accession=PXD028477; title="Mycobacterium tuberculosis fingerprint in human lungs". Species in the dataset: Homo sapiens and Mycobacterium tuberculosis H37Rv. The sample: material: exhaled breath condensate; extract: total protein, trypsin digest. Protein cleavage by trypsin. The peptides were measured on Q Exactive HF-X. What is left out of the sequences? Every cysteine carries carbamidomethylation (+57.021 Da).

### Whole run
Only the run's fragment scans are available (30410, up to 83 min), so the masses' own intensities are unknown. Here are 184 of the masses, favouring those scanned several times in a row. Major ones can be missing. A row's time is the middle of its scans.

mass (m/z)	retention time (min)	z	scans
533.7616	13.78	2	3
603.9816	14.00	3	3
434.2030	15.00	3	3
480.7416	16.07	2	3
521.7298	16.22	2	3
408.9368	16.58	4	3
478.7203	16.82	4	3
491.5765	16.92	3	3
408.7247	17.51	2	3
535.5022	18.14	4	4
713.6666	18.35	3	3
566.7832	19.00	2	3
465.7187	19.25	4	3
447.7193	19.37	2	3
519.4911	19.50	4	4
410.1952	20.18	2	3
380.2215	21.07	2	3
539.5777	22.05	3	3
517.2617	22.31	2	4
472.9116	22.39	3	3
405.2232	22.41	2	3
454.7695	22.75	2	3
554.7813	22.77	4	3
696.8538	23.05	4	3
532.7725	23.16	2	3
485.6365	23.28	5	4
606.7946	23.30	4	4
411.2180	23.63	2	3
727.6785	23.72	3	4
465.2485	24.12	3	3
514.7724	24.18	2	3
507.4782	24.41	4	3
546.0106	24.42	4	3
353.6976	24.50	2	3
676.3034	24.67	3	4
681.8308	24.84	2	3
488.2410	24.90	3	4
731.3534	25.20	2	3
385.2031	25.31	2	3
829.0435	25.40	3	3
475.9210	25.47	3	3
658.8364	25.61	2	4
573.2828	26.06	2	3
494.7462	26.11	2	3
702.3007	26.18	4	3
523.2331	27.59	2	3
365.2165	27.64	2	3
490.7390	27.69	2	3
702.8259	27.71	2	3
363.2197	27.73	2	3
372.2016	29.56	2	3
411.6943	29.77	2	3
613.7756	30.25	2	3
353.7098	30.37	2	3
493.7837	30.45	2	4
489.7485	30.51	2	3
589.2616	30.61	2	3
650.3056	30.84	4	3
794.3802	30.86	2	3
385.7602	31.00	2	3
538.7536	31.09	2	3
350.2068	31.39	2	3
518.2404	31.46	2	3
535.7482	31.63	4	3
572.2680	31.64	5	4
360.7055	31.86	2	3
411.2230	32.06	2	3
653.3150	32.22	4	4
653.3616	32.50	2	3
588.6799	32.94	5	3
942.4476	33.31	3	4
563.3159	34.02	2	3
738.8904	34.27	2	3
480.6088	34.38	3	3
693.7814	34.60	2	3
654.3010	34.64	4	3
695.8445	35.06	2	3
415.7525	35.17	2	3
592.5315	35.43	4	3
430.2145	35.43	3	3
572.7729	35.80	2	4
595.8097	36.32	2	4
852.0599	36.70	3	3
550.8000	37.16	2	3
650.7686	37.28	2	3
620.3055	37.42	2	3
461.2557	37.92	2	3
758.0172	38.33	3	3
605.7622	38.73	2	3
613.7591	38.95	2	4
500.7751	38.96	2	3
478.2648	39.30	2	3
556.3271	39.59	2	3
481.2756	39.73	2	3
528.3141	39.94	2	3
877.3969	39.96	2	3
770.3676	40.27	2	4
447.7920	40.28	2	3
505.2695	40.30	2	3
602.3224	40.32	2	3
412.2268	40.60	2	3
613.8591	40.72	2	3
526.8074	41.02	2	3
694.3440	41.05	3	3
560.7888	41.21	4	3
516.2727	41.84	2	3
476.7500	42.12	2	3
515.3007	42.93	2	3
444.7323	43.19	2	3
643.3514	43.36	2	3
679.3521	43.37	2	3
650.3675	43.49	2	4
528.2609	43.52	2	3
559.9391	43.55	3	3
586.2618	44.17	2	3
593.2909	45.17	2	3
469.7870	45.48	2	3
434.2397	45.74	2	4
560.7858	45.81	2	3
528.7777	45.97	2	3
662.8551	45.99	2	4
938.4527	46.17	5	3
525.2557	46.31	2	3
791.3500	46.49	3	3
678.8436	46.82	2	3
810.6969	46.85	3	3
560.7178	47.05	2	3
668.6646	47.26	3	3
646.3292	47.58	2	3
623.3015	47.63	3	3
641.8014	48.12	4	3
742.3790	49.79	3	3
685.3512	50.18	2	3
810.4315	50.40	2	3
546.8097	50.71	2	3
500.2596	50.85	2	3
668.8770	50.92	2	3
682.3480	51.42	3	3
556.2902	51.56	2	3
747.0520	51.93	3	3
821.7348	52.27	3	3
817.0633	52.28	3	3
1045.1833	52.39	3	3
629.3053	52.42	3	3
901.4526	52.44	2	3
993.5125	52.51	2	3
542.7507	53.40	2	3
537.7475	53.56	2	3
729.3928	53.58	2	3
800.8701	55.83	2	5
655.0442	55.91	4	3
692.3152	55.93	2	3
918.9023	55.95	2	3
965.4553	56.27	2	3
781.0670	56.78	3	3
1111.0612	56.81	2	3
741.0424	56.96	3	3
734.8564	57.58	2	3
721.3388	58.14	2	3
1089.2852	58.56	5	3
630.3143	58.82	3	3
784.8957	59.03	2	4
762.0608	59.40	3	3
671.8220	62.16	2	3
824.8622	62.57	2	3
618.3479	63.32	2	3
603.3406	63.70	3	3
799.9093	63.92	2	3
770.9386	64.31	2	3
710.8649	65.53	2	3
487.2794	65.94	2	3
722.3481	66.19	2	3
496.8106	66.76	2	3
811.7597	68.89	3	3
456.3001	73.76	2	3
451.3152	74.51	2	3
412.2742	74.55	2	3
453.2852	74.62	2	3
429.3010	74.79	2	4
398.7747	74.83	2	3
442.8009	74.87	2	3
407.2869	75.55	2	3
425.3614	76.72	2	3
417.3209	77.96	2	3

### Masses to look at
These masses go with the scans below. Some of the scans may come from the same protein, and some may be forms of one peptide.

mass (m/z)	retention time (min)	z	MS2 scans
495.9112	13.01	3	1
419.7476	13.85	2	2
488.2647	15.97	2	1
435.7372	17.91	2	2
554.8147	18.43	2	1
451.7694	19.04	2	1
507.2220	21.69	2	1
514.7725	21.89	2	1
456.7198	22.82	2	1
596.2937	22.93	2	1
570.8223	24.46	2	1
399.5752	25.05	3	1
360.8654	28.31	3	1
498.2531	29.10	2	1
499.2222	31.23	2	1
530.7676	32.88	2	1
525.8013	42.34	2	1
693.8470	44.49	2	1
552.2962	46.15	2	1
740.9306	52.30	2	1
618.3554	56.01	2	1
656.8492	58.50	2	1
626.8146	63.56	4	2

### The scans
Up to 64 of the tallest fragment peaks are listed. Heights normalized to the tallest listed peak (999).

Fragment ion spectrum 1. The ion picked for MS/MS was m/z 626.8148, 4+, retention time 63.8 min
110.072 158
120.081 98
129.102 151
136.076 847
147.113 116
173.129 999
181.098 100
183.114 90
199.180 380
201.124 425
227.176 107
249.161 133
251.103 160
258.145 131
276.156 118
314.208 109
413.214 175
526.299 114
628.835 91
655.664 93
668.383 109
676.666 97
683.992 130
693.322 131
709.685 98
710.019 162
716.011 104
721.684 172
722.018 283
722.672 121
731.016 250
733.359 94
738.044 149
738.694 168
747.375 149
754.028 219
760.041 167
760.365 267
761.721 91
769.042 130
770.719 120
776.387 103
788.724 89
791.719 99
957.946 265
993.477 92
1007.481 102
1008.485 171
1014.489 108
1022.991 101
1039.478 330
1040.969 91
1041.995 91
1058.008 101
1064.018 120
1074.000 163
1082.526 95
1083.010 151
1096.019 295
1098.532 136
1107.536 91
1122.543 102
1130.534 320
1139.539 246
Annotation: no assignments
Top hit: not identified

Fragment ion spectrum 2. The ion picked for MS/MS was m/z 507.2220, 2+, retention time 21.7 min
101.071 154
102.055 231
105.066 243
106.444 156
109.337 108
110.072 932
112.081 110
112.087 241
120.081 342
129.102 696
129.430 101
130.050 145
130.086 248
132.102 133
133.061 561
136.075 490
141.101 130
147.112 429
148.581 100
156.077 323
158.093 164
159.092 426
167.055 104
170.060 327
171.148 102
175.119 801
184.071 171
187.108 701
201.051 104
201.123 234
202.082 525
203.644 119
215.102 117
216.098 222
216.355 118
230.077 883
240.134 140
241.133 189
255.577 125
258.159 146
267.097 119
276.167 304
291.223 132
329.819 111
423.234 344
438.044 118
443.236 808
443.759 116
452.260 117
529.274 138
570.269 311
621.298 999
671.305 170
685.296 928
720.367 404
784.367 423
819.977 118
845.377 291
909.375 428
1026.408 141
Annotation: 175.119 is y1 | 276.167 is y2 | 423.234 is y3 | 570.269 is y4 | 685.296 is y5 | 784.367 is y6 | 230.077 is b2 | 158.093 is y1-NH3 | 258.159 is y2-H2O | 621.298 is y5-CH4SO | 720.367 is y6-CH4SO | 202.082 is a2 | 112.087 is Imm-R-NH3 | 120.081 is Imm-F
Top hit: NDVDM(+15.99)FTR [99%]
Protein: Probable acetyl-CoA acetyltransferase (fadA4, P9WG69)

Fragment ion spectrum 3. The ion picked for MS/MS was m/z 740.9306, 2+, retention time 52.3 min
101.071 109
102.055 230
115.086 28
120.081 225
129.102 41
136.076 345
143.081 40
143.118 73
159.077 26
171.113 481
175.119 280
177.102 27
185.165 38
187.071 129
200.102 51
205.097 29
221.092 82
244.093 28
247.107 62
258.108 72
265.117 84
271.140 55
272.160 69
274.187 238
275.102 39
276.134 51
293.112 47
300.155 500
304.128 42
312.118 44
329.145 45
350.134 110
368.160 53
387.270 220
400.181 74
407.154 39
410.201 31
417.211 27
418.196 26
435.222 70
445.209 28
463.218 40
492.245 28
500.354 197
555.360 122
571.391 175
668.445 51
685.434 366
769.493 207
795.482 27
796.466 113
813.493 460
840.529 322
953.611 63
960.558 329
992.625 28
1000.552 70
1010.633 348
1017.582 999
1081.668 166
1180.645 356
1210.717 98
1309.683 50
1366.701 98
Annotation: 175.119 is y1 | 274.187 is y2 | 387.270 is y3 | 555.360 is y5 | 668.445 is y6 | 769.493 is y7 | 840.529 is y8 | 953.611 is y9 | 1010.633 is y10 | 1081.668 is y11 | 1210.717 is y12 | 143.081 is b2 | 271.140 is b3 | 400.181 is b4 | 992.625 is y10-H2O | 115.086 is a2 | 258.108 is internal-EAG | 329.145 is internal-AQE | 101.071 is Imm-Q | 102.055 is Imm-E
Top hit: AAQEAGLATIPAIVR [99%]
Protein: Probable chromosome-partitioning protein ParB (parB, P9WIJ9)
Likely interfering peptide: LGEYGFQNALIVR (2+), giving 171.113 is b2 | 300.155 is b3 | 463.218 is b4 | 500.354 is y4 | 571.391 is y5 | 685.434 is y6 | 813.493 is y7 | 960.558 is y8 | 1017.582 is y9 | 1180.645 is y10 | 1309.683 is y11 | 1366.701 is y12

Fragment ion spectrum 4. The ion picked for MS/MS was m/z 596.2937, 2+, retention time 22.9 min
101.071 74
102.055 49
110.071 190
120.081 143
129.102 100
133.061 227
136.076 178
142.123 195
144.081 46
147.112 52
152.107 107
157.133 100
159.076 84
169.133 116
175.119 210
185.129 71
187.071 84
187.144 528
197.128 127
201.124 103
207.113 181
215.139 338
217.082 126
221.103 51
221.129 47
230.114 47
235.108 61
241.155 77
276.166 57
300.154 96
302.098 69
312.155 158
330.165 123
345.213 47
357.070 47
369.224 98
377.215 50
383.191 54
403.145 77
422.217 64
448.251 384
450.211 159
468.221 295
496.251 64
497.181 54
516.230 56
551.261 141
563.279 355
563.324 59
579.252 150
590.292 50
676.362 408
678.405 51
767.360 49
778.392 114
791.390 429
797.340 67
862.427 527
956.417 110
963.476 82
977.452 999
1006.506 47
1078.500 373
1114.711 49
Annotation: 175.119 is y1 | 276.166 is y2 | 377.215 is y3 | 448.251 is y4 | 563.279 is y5 | 676.362 is y6 | 791.390 is y7 | 862.427 is y8 | 977.452 is y9 | 1078.500 is y10 | 215.139 is b2 | 330.165 is b3 | 516.230 is b5 | 197.128 is b2-H2O | 312.155 is b3-H2O | 383.191 is b4-H2O | 187.144 is a2 | 159.076 is internal-DA-CO | 187.071 is internal-DA | 217.082 is internal-TD | 300.154 is internal-ADI | 302.098 is internal-DAD | 403.145 is internal-TDAD
Top hit: LTDADIDATTR [99%]
Protein: Signal recognition particle protein (ffh, P9WGD7)

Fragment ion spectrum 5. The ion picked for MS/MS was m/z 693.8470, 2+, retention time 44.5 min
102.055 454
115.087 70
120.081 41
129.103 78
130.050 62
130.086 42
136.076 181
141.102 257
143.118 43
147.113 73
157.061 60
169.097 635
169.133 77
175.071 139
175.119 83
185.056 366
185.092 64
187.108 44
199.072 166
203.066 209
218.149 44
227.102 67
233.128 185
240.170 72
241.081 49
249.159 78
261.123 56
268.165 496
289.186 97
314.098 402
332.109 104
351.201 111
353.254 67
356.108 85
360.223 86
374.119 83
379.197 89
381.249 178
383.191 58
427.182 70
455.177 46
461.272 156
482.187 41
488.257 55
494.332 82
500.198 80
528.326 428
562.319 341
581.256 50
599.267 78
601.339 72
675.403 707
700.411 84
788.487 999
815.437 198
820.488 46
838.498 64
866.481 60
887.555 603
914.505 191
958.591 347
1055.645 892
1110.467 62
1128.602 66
Annotation: 175.119 is y1 | 488.257 is y4 | 601.339 is y5 | 700.411 is y6 | 815.437 is y7 | 914.505 is y8 | 1128.602 is y10 | 374.119 is b3 | 241.081 is b2-H2O | 356.108 is b3-H2O | 455.177 is b4-H2O | 102.055 is a1
Top hit: EEDVVDVINQAR [90%]
Protein: Acetolactate synthase large subunit IlvB1 (ilvB1, P9WG41)
Likely interfering peptide: DSEPAVILTTAAAK (2+), giving 147.113 is y1 | 203.066 is b2 | 218.149 is y2 | 289.186 is y3 | 332.109 is b3 | 360.223 is y4 | 461.272 is y5 | 500.198 is b5 | 562.319 is y6 | 599.267 is b6 | 675.403 is y7 | 788.487 is y8 | 887.555 is y9 | 958.591 is y10 | 1055.645 is y11

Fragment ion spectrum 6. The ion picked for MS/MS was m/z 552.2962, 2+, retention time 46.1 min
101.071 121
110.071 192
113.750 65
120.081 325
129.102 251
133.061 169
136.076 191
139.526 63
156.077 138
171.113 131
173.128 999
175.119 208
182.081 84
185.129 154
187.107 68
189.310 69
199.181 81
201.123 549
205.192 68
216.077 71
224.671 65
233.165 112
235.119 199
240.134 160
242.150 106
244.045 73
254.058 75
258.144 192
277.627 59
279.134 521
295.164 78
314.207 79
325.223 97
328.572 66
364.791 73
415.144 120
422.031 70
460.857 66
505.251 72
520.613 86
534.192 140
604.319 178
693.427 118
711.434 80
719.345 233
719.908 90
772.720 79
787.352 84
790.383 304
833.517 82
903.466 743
Annotation: 175.119 is y1 | 505.251 is y4 | 604.319 is y5 | 719.345 is y6 | 790.383 is y7 | 903.466 is y8 | 201.123 is b2 | 314.207 is b3 | 173.128 is a2
Top hit: TVLADVSGWR [99%]
Protein: Probable hercynylcysteine sulfoxide lyase (egtE, O69668)

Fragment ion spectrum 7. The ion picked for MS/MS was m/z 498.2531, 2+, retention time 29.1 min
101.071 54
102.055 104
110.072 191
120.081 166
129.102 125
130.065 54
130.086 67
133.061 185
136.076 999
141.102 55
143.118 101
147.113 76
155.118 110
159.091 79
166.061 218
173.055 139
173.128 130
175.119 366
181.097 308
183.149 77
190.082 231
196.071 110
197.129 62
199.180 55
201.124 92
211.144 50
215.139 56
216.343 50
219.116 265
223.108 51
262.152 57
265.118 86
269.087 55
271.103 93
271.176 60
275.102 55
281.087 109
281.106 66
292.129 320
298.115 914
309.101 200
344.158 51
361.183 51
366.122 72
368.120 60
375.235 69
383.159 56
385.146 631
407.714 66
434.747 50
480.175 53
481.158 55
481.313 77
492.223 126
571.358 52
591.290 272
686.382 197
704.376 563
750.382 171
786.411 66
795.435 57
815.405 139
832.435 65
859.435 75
Annotation: 175.119 is y1 | 361.183 is y3 | 492.223 is y4 | 591.290 is y5 | 704.376 is y6 | 832.435 is y7 | 292.129 is b2 | 344.158 is y3-NH3 | 815.405 is y7-NH3 | 407.714 is y7-H2O^2 | 275.102 is b2-NH3 | 101.071 is Imm-Q | 102.055 is Imm-E | 136.076 is Imm-Y
Top hit: YQIVMGER [99%]
Protein: Probable chromosome-partitioning protein ParB (parB, P9WIJ9)

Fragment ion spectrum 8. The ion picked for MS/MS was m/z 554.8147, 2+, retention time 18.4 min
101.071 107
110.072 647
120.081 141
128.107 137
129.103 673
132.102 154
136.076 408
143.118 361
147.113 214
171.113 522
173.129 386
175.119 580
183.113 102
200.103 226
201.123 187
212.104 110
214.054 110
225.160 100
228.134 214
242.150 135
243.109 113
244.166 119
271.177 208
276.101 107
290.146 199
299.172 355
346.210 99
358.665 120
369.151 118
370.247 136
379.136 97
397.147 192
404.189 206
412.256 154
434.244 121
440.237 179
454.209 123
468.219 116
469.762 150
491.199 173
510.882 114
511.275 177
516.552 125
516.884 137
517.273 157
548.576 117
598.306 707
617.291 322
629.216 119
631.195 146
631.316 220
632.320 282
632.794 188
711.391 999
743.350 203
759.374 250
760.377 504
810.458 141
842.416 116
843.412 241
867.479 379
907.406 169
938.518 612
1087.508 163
Annotation: 175.119 is y1 | 440.237 is y4 | 511.275 is y5 | 598.306 is y6 | 711.391 is y7 | 810.458 is y8 | 867.479 is y9 | 434.244 is y9^2 | 938.518 is y10 | 469.762 is y10^2 | 171.113 is b2 | 242.150 is b3 | 299.172 is b4 | 143.118 is a2 | 271.177 is a4 | 200.103 is internal-AAG | 228.134 is internal-AGV | 110.072 is Imm-H
Top hit: VAAGVLSAGHAR [99%]
Protein: Probable chromosome-partitioning protein ParB (parB, P9WIJ9)

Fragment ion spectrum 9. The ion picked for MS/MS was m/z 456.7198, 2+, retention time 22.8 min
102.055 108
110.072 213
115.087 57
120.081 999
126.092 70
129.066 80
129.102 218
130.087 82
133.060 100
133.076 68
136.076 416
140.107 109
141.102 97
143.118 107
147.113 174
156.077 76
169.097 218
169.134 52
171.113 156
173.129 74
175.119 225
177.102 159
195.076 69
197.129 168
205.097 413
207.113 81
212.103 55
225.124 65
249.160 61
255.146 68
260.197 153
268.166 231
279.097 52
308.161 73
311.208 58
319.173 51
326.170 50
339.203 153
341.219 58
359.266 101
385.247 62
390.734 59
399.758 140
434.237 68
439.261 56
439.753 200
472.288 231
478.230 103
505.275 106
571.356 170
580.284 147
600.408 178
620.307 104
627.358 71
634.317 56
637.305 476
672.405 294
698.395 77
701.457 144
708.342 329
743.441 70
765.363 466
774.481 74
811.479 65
Annotation: no assignments
Top hit: no peptide assigned

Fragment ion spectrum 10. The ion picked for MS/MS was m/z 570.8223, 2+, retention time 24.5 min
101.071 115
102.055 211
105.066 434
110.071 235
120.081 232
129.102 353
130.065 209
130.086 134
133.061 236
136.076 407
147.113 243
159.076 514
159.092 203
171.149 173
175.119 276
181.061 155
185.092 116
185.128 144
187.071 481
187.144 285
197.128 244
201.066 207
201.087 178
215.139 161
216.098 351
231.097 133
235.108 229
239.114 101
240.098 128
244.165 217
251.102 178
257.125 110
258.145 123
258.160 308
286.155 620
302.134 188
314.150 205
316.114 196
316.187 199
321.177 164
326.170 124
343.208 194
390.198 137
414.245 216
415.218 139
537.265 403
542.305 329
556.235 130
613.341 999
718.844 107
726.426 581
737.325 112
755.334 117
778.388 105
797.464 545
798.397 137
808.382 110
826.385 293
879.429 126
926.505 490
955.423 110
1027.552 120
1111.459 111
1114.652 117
Annotation: 175.119 is y1 | 343.208 is y3 | 414.245 is y4 | 542.305 is y5 | 613.341 is y6 | 726.426 is y7 | 797.464 is y8 | 926.505 is y9 | 1027.552 is y10 | 215.139 is b2 | 415.218 is b4 | 197.128 is b2-H2O | 326.170 is b3-H2O | 187.144 is a2 | 316.187 is a3 | 302.134 is internal-TEA | 101.071 is Imm-Q | 102.055 is Imm-E
Top hit: LTEALAQAPAR [99%]
Protein: Biotin-dependent acetyl-/propionyl-coenzyme A carboxylase beta6 subunit (accD6, P9WQH5)

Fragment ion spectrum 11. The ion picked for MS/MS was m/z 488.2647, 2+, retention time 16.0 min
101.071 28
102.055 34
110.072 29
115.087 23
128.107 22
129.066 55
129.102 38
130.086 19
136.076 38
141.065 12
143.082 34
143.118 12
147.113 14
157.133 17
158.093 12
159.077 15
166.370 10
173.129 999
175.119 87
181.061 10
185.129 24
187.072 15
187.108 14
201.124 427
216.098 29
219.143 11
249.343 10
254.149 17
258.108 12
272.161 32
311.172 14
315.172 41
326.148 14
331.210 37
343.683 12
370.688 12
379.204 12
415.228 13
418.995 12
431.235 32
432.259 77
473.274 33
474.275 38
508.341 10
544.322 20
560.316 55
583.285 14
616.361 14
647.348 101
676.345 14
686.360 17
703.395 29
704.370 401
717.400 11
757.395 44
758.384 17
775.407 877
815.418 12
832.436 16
Annotation: 175.119 is y1 | 331.210 is y3 | 432.259 is y4 | 560.316 is y5 | 647.348 is y6 | 704.370 is y7 | 775.407 is y8 | 201.124 is b2 | 272.161 is b3 | 158.093 is y1-NH3 | 415.228 is y4-NH3 | 315.172 is y6-H2O^2 | 686.360 is y7-H2O | 343.683 is y7-H2O^2 | 757.395 is y8-H2O | 758.384 is y8-NH3 | 379.204 is y8-H2O^2 | 254.149 is b3-H2O | 311.172 is b4-H2O | 173.129 is a2 | 129.066 is internal-AG | 141.065 is internal-TG-H2O | 157.133 is internal-LA-CO | 159.077 is internal-TG | 185.129 is internal-LA | 216.098 is internal-SQ | 101.071 is Imm-Q
Top hit: SLAGSQTGVR [99%]
Protein: Probable chromosome-partitioning protein ParB (parB, P9WIJ9)

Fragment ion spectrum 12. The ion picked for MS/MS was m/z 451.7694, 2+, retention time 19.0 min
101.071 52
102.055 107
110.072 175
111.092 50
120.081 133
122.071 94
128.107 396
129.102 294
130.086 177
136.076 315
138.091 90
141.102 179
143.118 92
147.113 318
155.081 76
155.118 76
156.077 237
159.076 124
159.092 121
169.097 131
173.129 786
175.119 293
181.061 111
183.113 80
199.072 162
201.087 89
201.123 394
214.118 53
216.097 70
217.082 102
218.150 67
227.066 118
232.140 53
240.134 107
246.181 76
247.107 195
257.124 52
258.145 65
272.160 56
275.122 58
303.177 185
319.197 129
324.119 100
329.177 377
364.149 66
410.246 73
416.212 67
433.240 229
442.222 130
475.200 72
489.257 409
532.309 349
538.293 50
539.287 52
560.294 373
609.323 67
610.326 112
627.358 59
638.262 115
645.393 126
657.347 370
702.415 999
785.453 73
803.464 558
Annotation: 147.113 is y1 | 218.150 is y2 | 319.197 is y3 | 433.240 is y4 | 532.309 is y5 | 645.393 is y6 | 702.415 is y7 | 803.464 is y8 | 201.123 is b2 | 258.145 is b3 | 129.102 is y1-H2O | 130.086 is y1-NH3 | 416.212 is y4-NH3 | 785.453 is y8-H2O | 183.113 is b2-H2O | 240.134 is b3-H2O | 173.129 is a2 | 272.160 is internal-TGL
Top hit: VTGLVNTAK [99%]
Protein: Putative lipoprotein LprB (lprB, P9WK53)

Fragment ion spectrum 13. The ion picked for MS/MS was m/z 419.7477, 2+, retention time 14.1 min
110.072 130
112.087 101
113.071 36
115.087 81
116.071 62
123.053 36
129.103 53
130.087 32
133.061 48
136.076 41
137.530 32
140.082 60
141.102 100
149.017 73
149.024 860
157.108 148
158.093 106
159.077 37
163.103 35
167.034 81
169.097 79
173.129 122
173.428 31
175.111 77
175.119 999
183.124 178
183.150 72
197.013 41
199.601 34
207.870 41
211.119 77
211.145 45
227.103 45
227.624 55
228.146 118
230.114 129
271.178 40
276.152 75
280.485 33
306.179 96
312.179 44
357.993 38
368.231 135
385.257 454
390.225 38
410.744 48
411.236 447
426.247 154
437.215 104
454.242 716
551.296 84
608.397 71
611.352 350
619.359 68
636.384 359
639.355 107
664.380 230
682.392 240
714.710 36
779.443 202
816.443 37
Annotation: 175.119 is y1 | 385.257 is y3 | 611.352 is y5 | 306.179 is y5^2 | 682.392 is y6 | 228.146 is b2 | 454.242 is b4 | 227.624 is b4^2 | 551.296 is b5 | 276.152 is b5^2 | 664.380 is b6 | 157.108 is y1-H2O | 158.093 is y1-NH3 | 271.178 is y2-NH3 | 368.231 is y3-NH3 | 211.119 is b2-NH3 | 437.215 is b4-NH3 | 426.247 is a4 | 636.384 is a6 | 410.744 is p-H2O^2 | 411.236 is p-NH3^2 | 141.102 is internal-AP-CO | 169.097 is internal-AP | 183.150 is internal-PI-CO | 211.145 is internal-PI | 227.103 is internal-PE | 112.087 is Imm-R-NH3
Top hit: RAPEPIR [95%]
Protein: Secreted protein (A4S10_00406, A0A045J2K4)

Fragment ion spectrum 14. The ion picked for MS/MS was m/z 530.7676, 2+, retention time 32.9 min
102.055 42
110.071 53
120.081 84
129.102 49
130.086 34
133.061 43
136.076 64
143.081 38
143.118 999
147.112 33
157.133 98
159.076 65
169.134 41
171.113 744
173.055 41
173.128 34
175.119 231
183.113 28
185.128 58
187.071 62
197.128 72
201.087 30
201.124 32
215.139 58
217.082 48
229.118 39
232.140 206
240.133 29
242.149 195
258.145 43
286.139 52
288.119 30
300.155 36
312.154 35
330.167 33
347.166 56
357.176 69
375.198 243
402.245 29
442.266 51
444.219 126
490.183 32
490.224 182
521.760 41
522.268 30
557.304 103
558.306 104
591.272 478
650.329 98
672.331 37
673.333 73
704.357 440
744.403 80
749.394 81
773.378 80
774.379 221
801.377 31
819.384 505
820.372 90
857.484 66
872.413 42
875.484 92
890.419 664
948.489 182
Annotation: 175.119 is y1 | 375.198 is y3 | 490.224 is y4 | 591.272 is y5 | 704.357 is y6 | 819.384 is y7 | 890.419 is y8 | 171.113 is b2 | 242.149 is b3 | 357.176 is b4 | 801.377 is y7-H2O | 872.413 is y8-H2O | 143.118 is a2 | 521.760 is p-H2O^2 | 157.133 is internal-LA-CO | 159.076 is internal-AD-CO | 185.128 is internal-LA | 187.071 is internal-AD | 197.128 is internal-LT-H2O | 201.087 is internal-AE | 201.124 is internal-DL-CO | 215.139 is internal-LT | 217.082 is internal-TD | 229.118 is internal-DL | 288.119 is internal-TDA | 300.155 is internal-LAD | 312.154 is internal-DLT-H2O | 330.167 is internal-DLT | 102.055 is Imm-E
Top hit: GLADLTDAER [99%]
Protein: Ribonucleoside-diphosphate reductase subunit beta nrdF1 (nrdF1, P9WH73)
Likely interfering peptide: DGITDLPDGR (2+), giving 173.055 is b2 | 232.140 is y2 | 286.139 is b3 | 347.166 is y3 | 444.219 is y4 | 557.304 is y5 | 672.331 is y6 | 773.378 is y7

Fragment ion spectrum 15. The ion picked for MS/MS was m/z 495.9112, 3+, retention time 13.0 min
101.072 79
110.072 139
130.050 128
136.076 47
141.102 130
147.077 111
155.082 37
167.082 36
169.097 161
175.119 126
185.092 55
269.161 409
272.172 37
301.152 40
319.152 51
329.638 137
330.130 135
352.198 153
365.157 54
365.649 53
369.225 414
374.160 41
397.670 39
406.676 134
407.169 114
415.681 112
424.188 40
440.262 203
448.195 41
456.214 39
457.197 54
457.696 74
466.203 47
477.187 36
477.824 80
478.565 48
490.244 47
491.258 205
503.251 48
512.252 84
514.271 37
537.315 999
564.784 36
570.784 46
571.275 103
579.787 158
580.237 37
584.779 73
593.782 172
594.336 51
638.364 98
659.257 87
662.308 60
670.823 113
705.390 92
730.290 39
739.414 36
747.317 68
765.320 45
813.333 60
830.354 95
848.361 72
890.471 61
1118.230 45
Annotation: 175.119 is y1 | 272.172 is y2 | 369.225 is y3 | 440.262 is y4 | 537.315 is y5 | 269.161 is y5^2 | 638.364 is y6 | 739.414 is y7 | 747.317 is b7 | 374.160 is b7^2 | 848.361 is b8 | 352.198 is y3-NH3 | 670.823 is y13-NH3^2 | 319.152 is b3-H2O | 456.214 is b4-H2O | 457.197 is b4-NH3 | 659.257 is b6-NH3 | 329.638 is b6-H2O^2 | 330.130 is b6-NH3^2 | 730.290 is b7-NH3 | 365.157 is b7-H2O^2 | 365.649 is b7-NH3^2 | 830.354 is b8-H2O | 415.681 is b8-H2O^2 | 466.203 is b9-H2O^2 | 101.072 is a1 | 141.102 is internal-PA-CO | 169.097 is internal-PA | 477.187 is internal-HHSD | 110.072 is Imm-H
Top hit: QAHHSDATTPAPPR [99%]
Protein: Probable chromosome-partitioning protein ParB (parB, P9WIJ9)

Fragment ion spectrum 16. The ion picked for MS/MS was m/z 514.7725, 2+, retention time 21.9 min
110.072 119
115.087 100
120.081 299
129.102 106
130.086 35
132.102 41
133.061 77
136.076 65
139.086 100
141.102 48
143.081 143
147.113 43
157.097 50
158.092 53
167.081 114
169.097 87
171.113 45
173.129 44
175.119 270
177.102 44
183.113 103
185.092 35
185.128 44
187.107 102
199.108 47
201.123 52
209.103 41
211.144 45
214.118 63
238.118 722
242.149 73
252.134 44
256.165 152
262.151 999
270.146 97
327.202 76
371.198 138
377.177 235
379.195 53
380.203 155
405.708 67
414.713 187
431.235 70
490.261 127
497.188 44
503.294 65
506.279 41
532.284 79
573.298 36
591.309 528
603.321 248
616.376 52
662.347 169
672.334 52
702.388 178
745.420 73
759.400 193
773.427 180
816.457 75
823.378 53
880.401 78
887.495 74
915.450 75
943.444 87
Annotation: no assignments
Top hit: no reliable match
Some peaks fit a peptide that may have been co-isolated: AALAVATGAGAR (2+), giving 143.081 is b2 | 175.119 is y1 | 256.165 is b3 | 327.202 is b4 | 431.235 is y5 | 532.284 is y6 | 603.321 is y7 | 702.388 is y8 | 773.427 is y9

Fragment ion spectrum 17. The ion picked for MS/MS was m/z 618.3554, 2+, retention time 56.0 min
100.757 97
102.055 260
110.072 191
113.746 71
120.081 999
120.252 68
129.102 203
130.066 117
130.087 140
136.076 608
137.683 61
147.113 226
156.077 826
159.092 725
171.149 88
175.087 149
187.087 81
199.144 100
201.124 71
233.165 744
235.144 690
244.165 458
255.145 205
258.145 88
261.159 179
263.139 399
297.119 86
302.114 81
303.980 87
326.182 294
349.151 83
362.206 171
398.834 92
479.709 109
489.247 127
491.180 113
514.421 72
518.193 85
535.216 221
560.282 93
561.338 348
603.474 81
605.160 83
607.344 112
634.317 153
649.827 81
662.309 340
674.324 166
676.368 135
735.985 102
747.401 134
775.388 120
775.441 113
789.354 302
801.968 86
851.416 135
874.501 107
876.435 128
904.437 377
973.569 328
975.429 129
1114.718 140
Annotation: 147.113 is y1 | 561.338 is y5 | 676.368 is y6 | 775.441 is y7 | 874.501 is y8 | 973.569 is y9 | 263.139 is b2 | 362.206 is b3 | 129.102 is y1-H2O | 130.087 is y1-NH3 | 235.144 is a2 | 120.081 is Imm-F | 136.076 is Imm-Y
Top hit: YVVVVDPVAFK [99%]
Protein: Putative alcohol dehydrogenase D (adhD, P9WQB9)

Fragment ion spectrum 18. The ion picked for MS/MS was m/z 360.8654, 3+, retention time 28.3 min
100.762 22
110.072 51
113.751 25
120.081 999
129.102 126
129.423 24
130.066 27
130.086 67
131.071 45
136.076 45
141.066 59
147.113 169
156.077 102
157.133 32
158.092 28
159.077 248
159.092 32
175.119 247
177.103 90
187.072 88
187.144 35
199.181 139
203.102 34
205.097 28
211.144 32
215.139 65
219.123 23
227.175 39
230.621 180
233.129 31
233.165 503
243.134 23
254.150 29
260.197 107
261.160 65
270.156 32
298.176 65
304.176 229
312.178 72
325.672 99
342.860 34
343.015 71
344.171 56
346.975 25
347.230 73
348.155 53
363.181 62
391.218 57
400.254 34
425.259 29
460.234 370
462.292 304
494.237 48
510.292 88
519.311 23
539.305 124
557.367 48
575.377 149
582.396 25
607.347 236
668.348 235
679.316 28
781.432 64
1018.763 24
Annotation: 175.119 is y1 | 312.178 is y2 | 425.259 is y3 | 539.305 is y4 | 270.156 is y4^2 | 668.348 is y5 | 781.432 is y6 | 391.218 is y6^2 | 187.072 is b2 | 158.092 is y1-NH3 | 325.672 is y5-H2O^2 | 159.077 is a2 | 494.237 is internal-ENIH | 110.072 is Imm-H
Top hit: DALLENIHR [99%]
Protein: Probable chromosome-partitioning protein ParB (parB, P9WIJ9)

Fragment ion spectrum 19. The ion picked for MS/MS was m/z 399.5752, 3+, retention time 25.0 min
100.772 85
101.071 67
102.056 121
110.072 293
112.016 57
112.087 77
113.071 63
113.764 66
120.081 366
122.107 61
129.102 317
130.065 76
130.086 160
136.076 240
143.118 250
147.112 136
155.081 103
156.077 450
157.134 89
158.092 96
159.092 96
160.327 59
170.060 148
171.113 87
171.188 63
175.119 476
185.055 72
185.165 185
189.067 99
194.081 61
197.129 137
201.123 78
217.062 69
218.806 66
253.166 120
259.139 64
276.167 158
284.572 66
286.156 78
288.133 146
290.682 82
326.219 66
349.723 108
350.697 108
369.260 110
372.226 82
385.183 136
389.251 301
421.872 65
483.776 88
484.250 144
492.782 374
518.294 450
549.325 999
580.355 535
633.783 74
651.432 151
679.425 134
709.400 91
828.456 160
Annotation: 175.119 is y1 | 276.167 is y2 | 389.251 is y3 | 518.294 is y4 | 828.456 is y8 | 492.782 is y9^2 | 549.325 is y10^2 | 369.260 is b3 | 580.355 is b6 | 290.682 is b6^2 | 679.425 is b7 | 158.092 is y1-NH3 | 259.139 is y2-NH3 | 372.226 is y3-NH3 | 483.776 is y9-H2O^2 | 253.166 is b5-H2O^2 | 185.165 is a2 | 651.432 is a7 | 155.081 is internal-PG | 102.056 is Imm-E | 112.087 is Imm-R-NH3
Top hit: VLRPGGVELTR [99%]
Protein: Possible methyltransferase (Methylase) (Rv2622, I6XES4)

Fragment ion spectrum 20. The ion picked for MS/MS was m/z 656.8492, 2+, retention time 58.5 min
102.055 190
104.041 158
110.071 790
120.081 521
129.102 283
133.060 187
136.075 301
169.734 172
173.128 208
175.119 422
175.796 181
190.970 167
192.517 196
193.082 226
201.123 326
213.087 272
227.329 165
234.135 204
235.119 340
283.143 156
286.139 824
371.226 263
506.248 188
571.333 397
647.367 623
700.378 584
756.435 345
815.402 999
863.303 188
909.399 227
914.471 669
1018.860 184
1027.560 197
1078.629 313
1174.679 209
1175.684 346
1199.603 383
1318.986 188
Annotation: 175.119 is y1 | 571.333 is y4 | 700.378 is y5 | 815.402 is y6 | 914.471 is y7 | 1027.560 is y8 | 1199.603 is y10 | 286.139 is b3 | 102.055 is Imm-E
Top hit: IGDLVDEPLWR [99%]
Protein: Conserved protein (Rv2135c, O06240)

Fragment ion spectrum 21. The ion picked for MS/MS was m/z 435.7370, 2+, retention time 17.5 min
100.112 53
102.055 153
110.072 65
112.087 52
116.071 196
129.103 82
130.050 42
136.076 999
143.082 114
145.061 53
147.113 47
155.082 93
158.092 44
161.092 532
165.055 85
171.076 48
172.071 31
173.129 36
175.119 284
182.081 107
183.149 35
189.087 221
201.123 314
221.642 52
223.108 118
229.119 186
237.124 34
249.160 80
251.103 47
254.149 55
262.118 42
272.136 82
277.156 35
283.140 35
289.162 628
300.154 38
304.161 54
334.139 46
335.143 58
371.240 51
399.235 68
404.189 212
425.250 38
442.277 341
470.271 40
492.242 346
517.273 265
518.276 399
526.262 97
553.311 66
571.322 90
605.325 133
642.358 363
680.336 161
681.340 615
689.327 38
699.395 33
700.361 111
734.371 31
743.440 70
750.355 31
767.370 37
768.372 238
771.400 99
Annotation: 175.119 is y1 | 442.277 is y4 | 221.642 is y4^2 | 571.322 is y5 | 642.358 is y6 | 771.400 is y7 | 229.119 is b2 | 300.154 is b3 | 158.092 is y1-NH3 | 425.250 is y4-NH3 | 553.311 is y5-H2O | 277.156 is y5-H2O^2 | 201.123 is a2 | 102.055 is Imm-E | 112.087 is Imm-R-NH3
Top hit: VEAEPIGR [99%]
Protein: D-amino-acid oxidase (dao, P9WP27)
Likely interfering peptide: KGNVATEISTER (3+), giving 304.161 is y2 | 399.235 is b4 | 470.271 is b5 | 492.242 is y4 | 605.325 is y5 | 700.361 is b7 | 734.371 is y6

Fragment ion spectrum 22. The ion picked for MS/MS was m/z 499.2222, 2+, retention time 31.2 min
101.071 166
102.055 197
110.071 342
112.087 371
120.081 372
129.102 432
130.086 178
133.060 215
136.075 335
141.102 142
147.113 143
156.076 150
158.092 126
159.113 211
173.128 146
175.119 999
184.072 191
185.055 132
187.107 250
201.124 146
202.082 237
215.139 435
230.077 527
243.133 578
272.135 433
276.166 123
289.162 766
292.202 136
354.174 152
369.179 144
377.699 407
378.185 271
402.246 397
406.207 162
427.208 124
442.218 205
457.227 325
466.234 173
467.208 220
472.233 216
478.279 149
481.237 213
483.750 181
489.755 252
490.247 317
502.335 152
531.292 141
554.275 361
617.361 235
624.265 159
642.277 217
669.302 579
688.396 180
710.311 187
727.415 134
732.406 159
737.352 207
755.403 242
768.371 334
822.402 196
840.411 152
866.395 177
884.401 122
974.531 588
Against scan 2, the neutral mass is about 16.00 Da lighter. Recurring here: that scan's b2, y1 and y2. Shifted by that mass: scan 2's y4 to 554.275, y5 to 669.302, y6 to 768.371.
Annotation: 175.119 is y1 | 276.166 is y2 | 554.275 is y4 | 669.302 is y5 | 768.371 is y6 | 230.077 is b2 | 158.092 is y1-NH3 | 406.207 is y3-NH3 | 202.082 is a2 | 112.087 is Imm-R-NH3 | 120.081 is Imm-F
Top hit: NDVDMFTR [99%]
Protein: Probable acetyl-CoA acetyltransferase (fadA4, P9WG69)

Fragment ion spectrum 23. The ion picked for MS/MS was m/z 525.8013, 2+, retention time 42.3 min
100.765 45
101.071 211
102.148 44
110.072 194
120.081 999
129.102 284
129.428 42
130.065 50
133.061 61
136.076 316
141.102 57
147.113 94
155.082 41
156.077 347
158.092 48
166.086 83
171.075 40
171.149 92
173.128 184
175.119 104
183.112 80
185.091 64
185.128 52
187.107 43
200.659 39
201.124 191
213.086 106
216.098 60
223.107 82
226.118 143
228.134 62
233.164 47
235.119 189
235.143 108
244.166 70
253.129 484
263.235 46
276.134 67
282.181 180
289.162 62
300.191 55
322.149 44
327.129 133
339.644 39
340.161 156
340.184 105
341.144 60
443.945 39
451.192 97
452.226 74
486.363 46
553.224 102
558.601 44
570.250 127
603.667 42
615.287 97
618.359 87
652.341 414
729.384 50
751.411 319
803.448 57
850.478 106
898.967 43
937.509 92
Annotation: 175.119 is y1 | 289.162 is y3 | 452.226 is y4 | 652.341 is y6 | 751.411 is y7 | 850.478 is y8 | 937.509 is y9 | 201.124 is b2 | 300.191 is b3 | 158.092 is y1-NH3 | 183.112 is b2-H2O | 282.181 is b3-H2O | 173.128 is a2 | 136.076 is Imm-Y
Top hit: LSVVSIYGGR [99%]
Protein: RNA helicase (rhlE, O05855)

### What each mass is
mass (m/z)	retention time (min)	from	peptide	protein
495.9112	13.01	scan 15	QAHHSDATTPAPPR	parB
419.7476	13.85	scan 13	RAPEPIR	Secreted protein (A0A045J2K4)
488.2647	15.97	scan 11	SLAGSQTGVR	parB
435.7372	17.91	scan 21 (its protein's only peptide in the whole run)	VEAEPIGR	dao (rests on one peptide)
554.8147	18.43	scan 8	VAAGVLSAGHAR	parB
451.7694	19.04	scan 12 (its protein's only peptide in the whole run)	VTGLVNTAK	lprB (rests on one peptide)
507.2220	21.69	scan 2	NDVDM(+15.99)FTR	fadA4
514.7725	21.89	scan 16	unassigned	-
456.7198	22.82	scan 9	unassigned	-
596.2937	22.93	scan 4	LTDADIDATTR	ffh
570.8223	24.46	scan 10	LTEALAQAPAR	accD6
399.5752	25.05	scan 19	VLRPGGVELTR	Possible methyltransferase (Methylase) (I6XES4)
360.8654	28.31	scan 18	DALLENIHR	parB
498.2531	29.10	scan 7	YQIVMGER	parB
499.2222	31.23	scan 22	NDVDMFTR	fadA4
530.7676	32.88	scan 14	GLADLTDAER	nrdF1
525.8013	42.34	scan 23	LSVVSIYGGR	rhlE
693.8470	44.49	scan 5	EEDVVDVINQAR	ilvB1
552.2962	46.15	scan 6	TVLADVSGWR	egtE
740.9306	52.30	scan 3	AAQEAGLATIPAIVR	parB
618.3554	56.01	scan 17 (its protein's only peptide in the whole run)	YVVVVDPVAFK	adhD (rests on one peptide)
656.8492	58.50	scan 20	IGDLVDEPLWR	Conserved protein (O06240)
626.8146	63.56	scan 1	unassigned	-

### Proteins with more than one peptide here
- Scans 3, 7, 8, 11, 15 and 18: 6 peptides of Probable chromosome-partitioning protein ParB (parB, P9WIJ9). These scans cover residues 104-121, 125-139, 149-157, 211-222 and 265-278 of its 344 residues.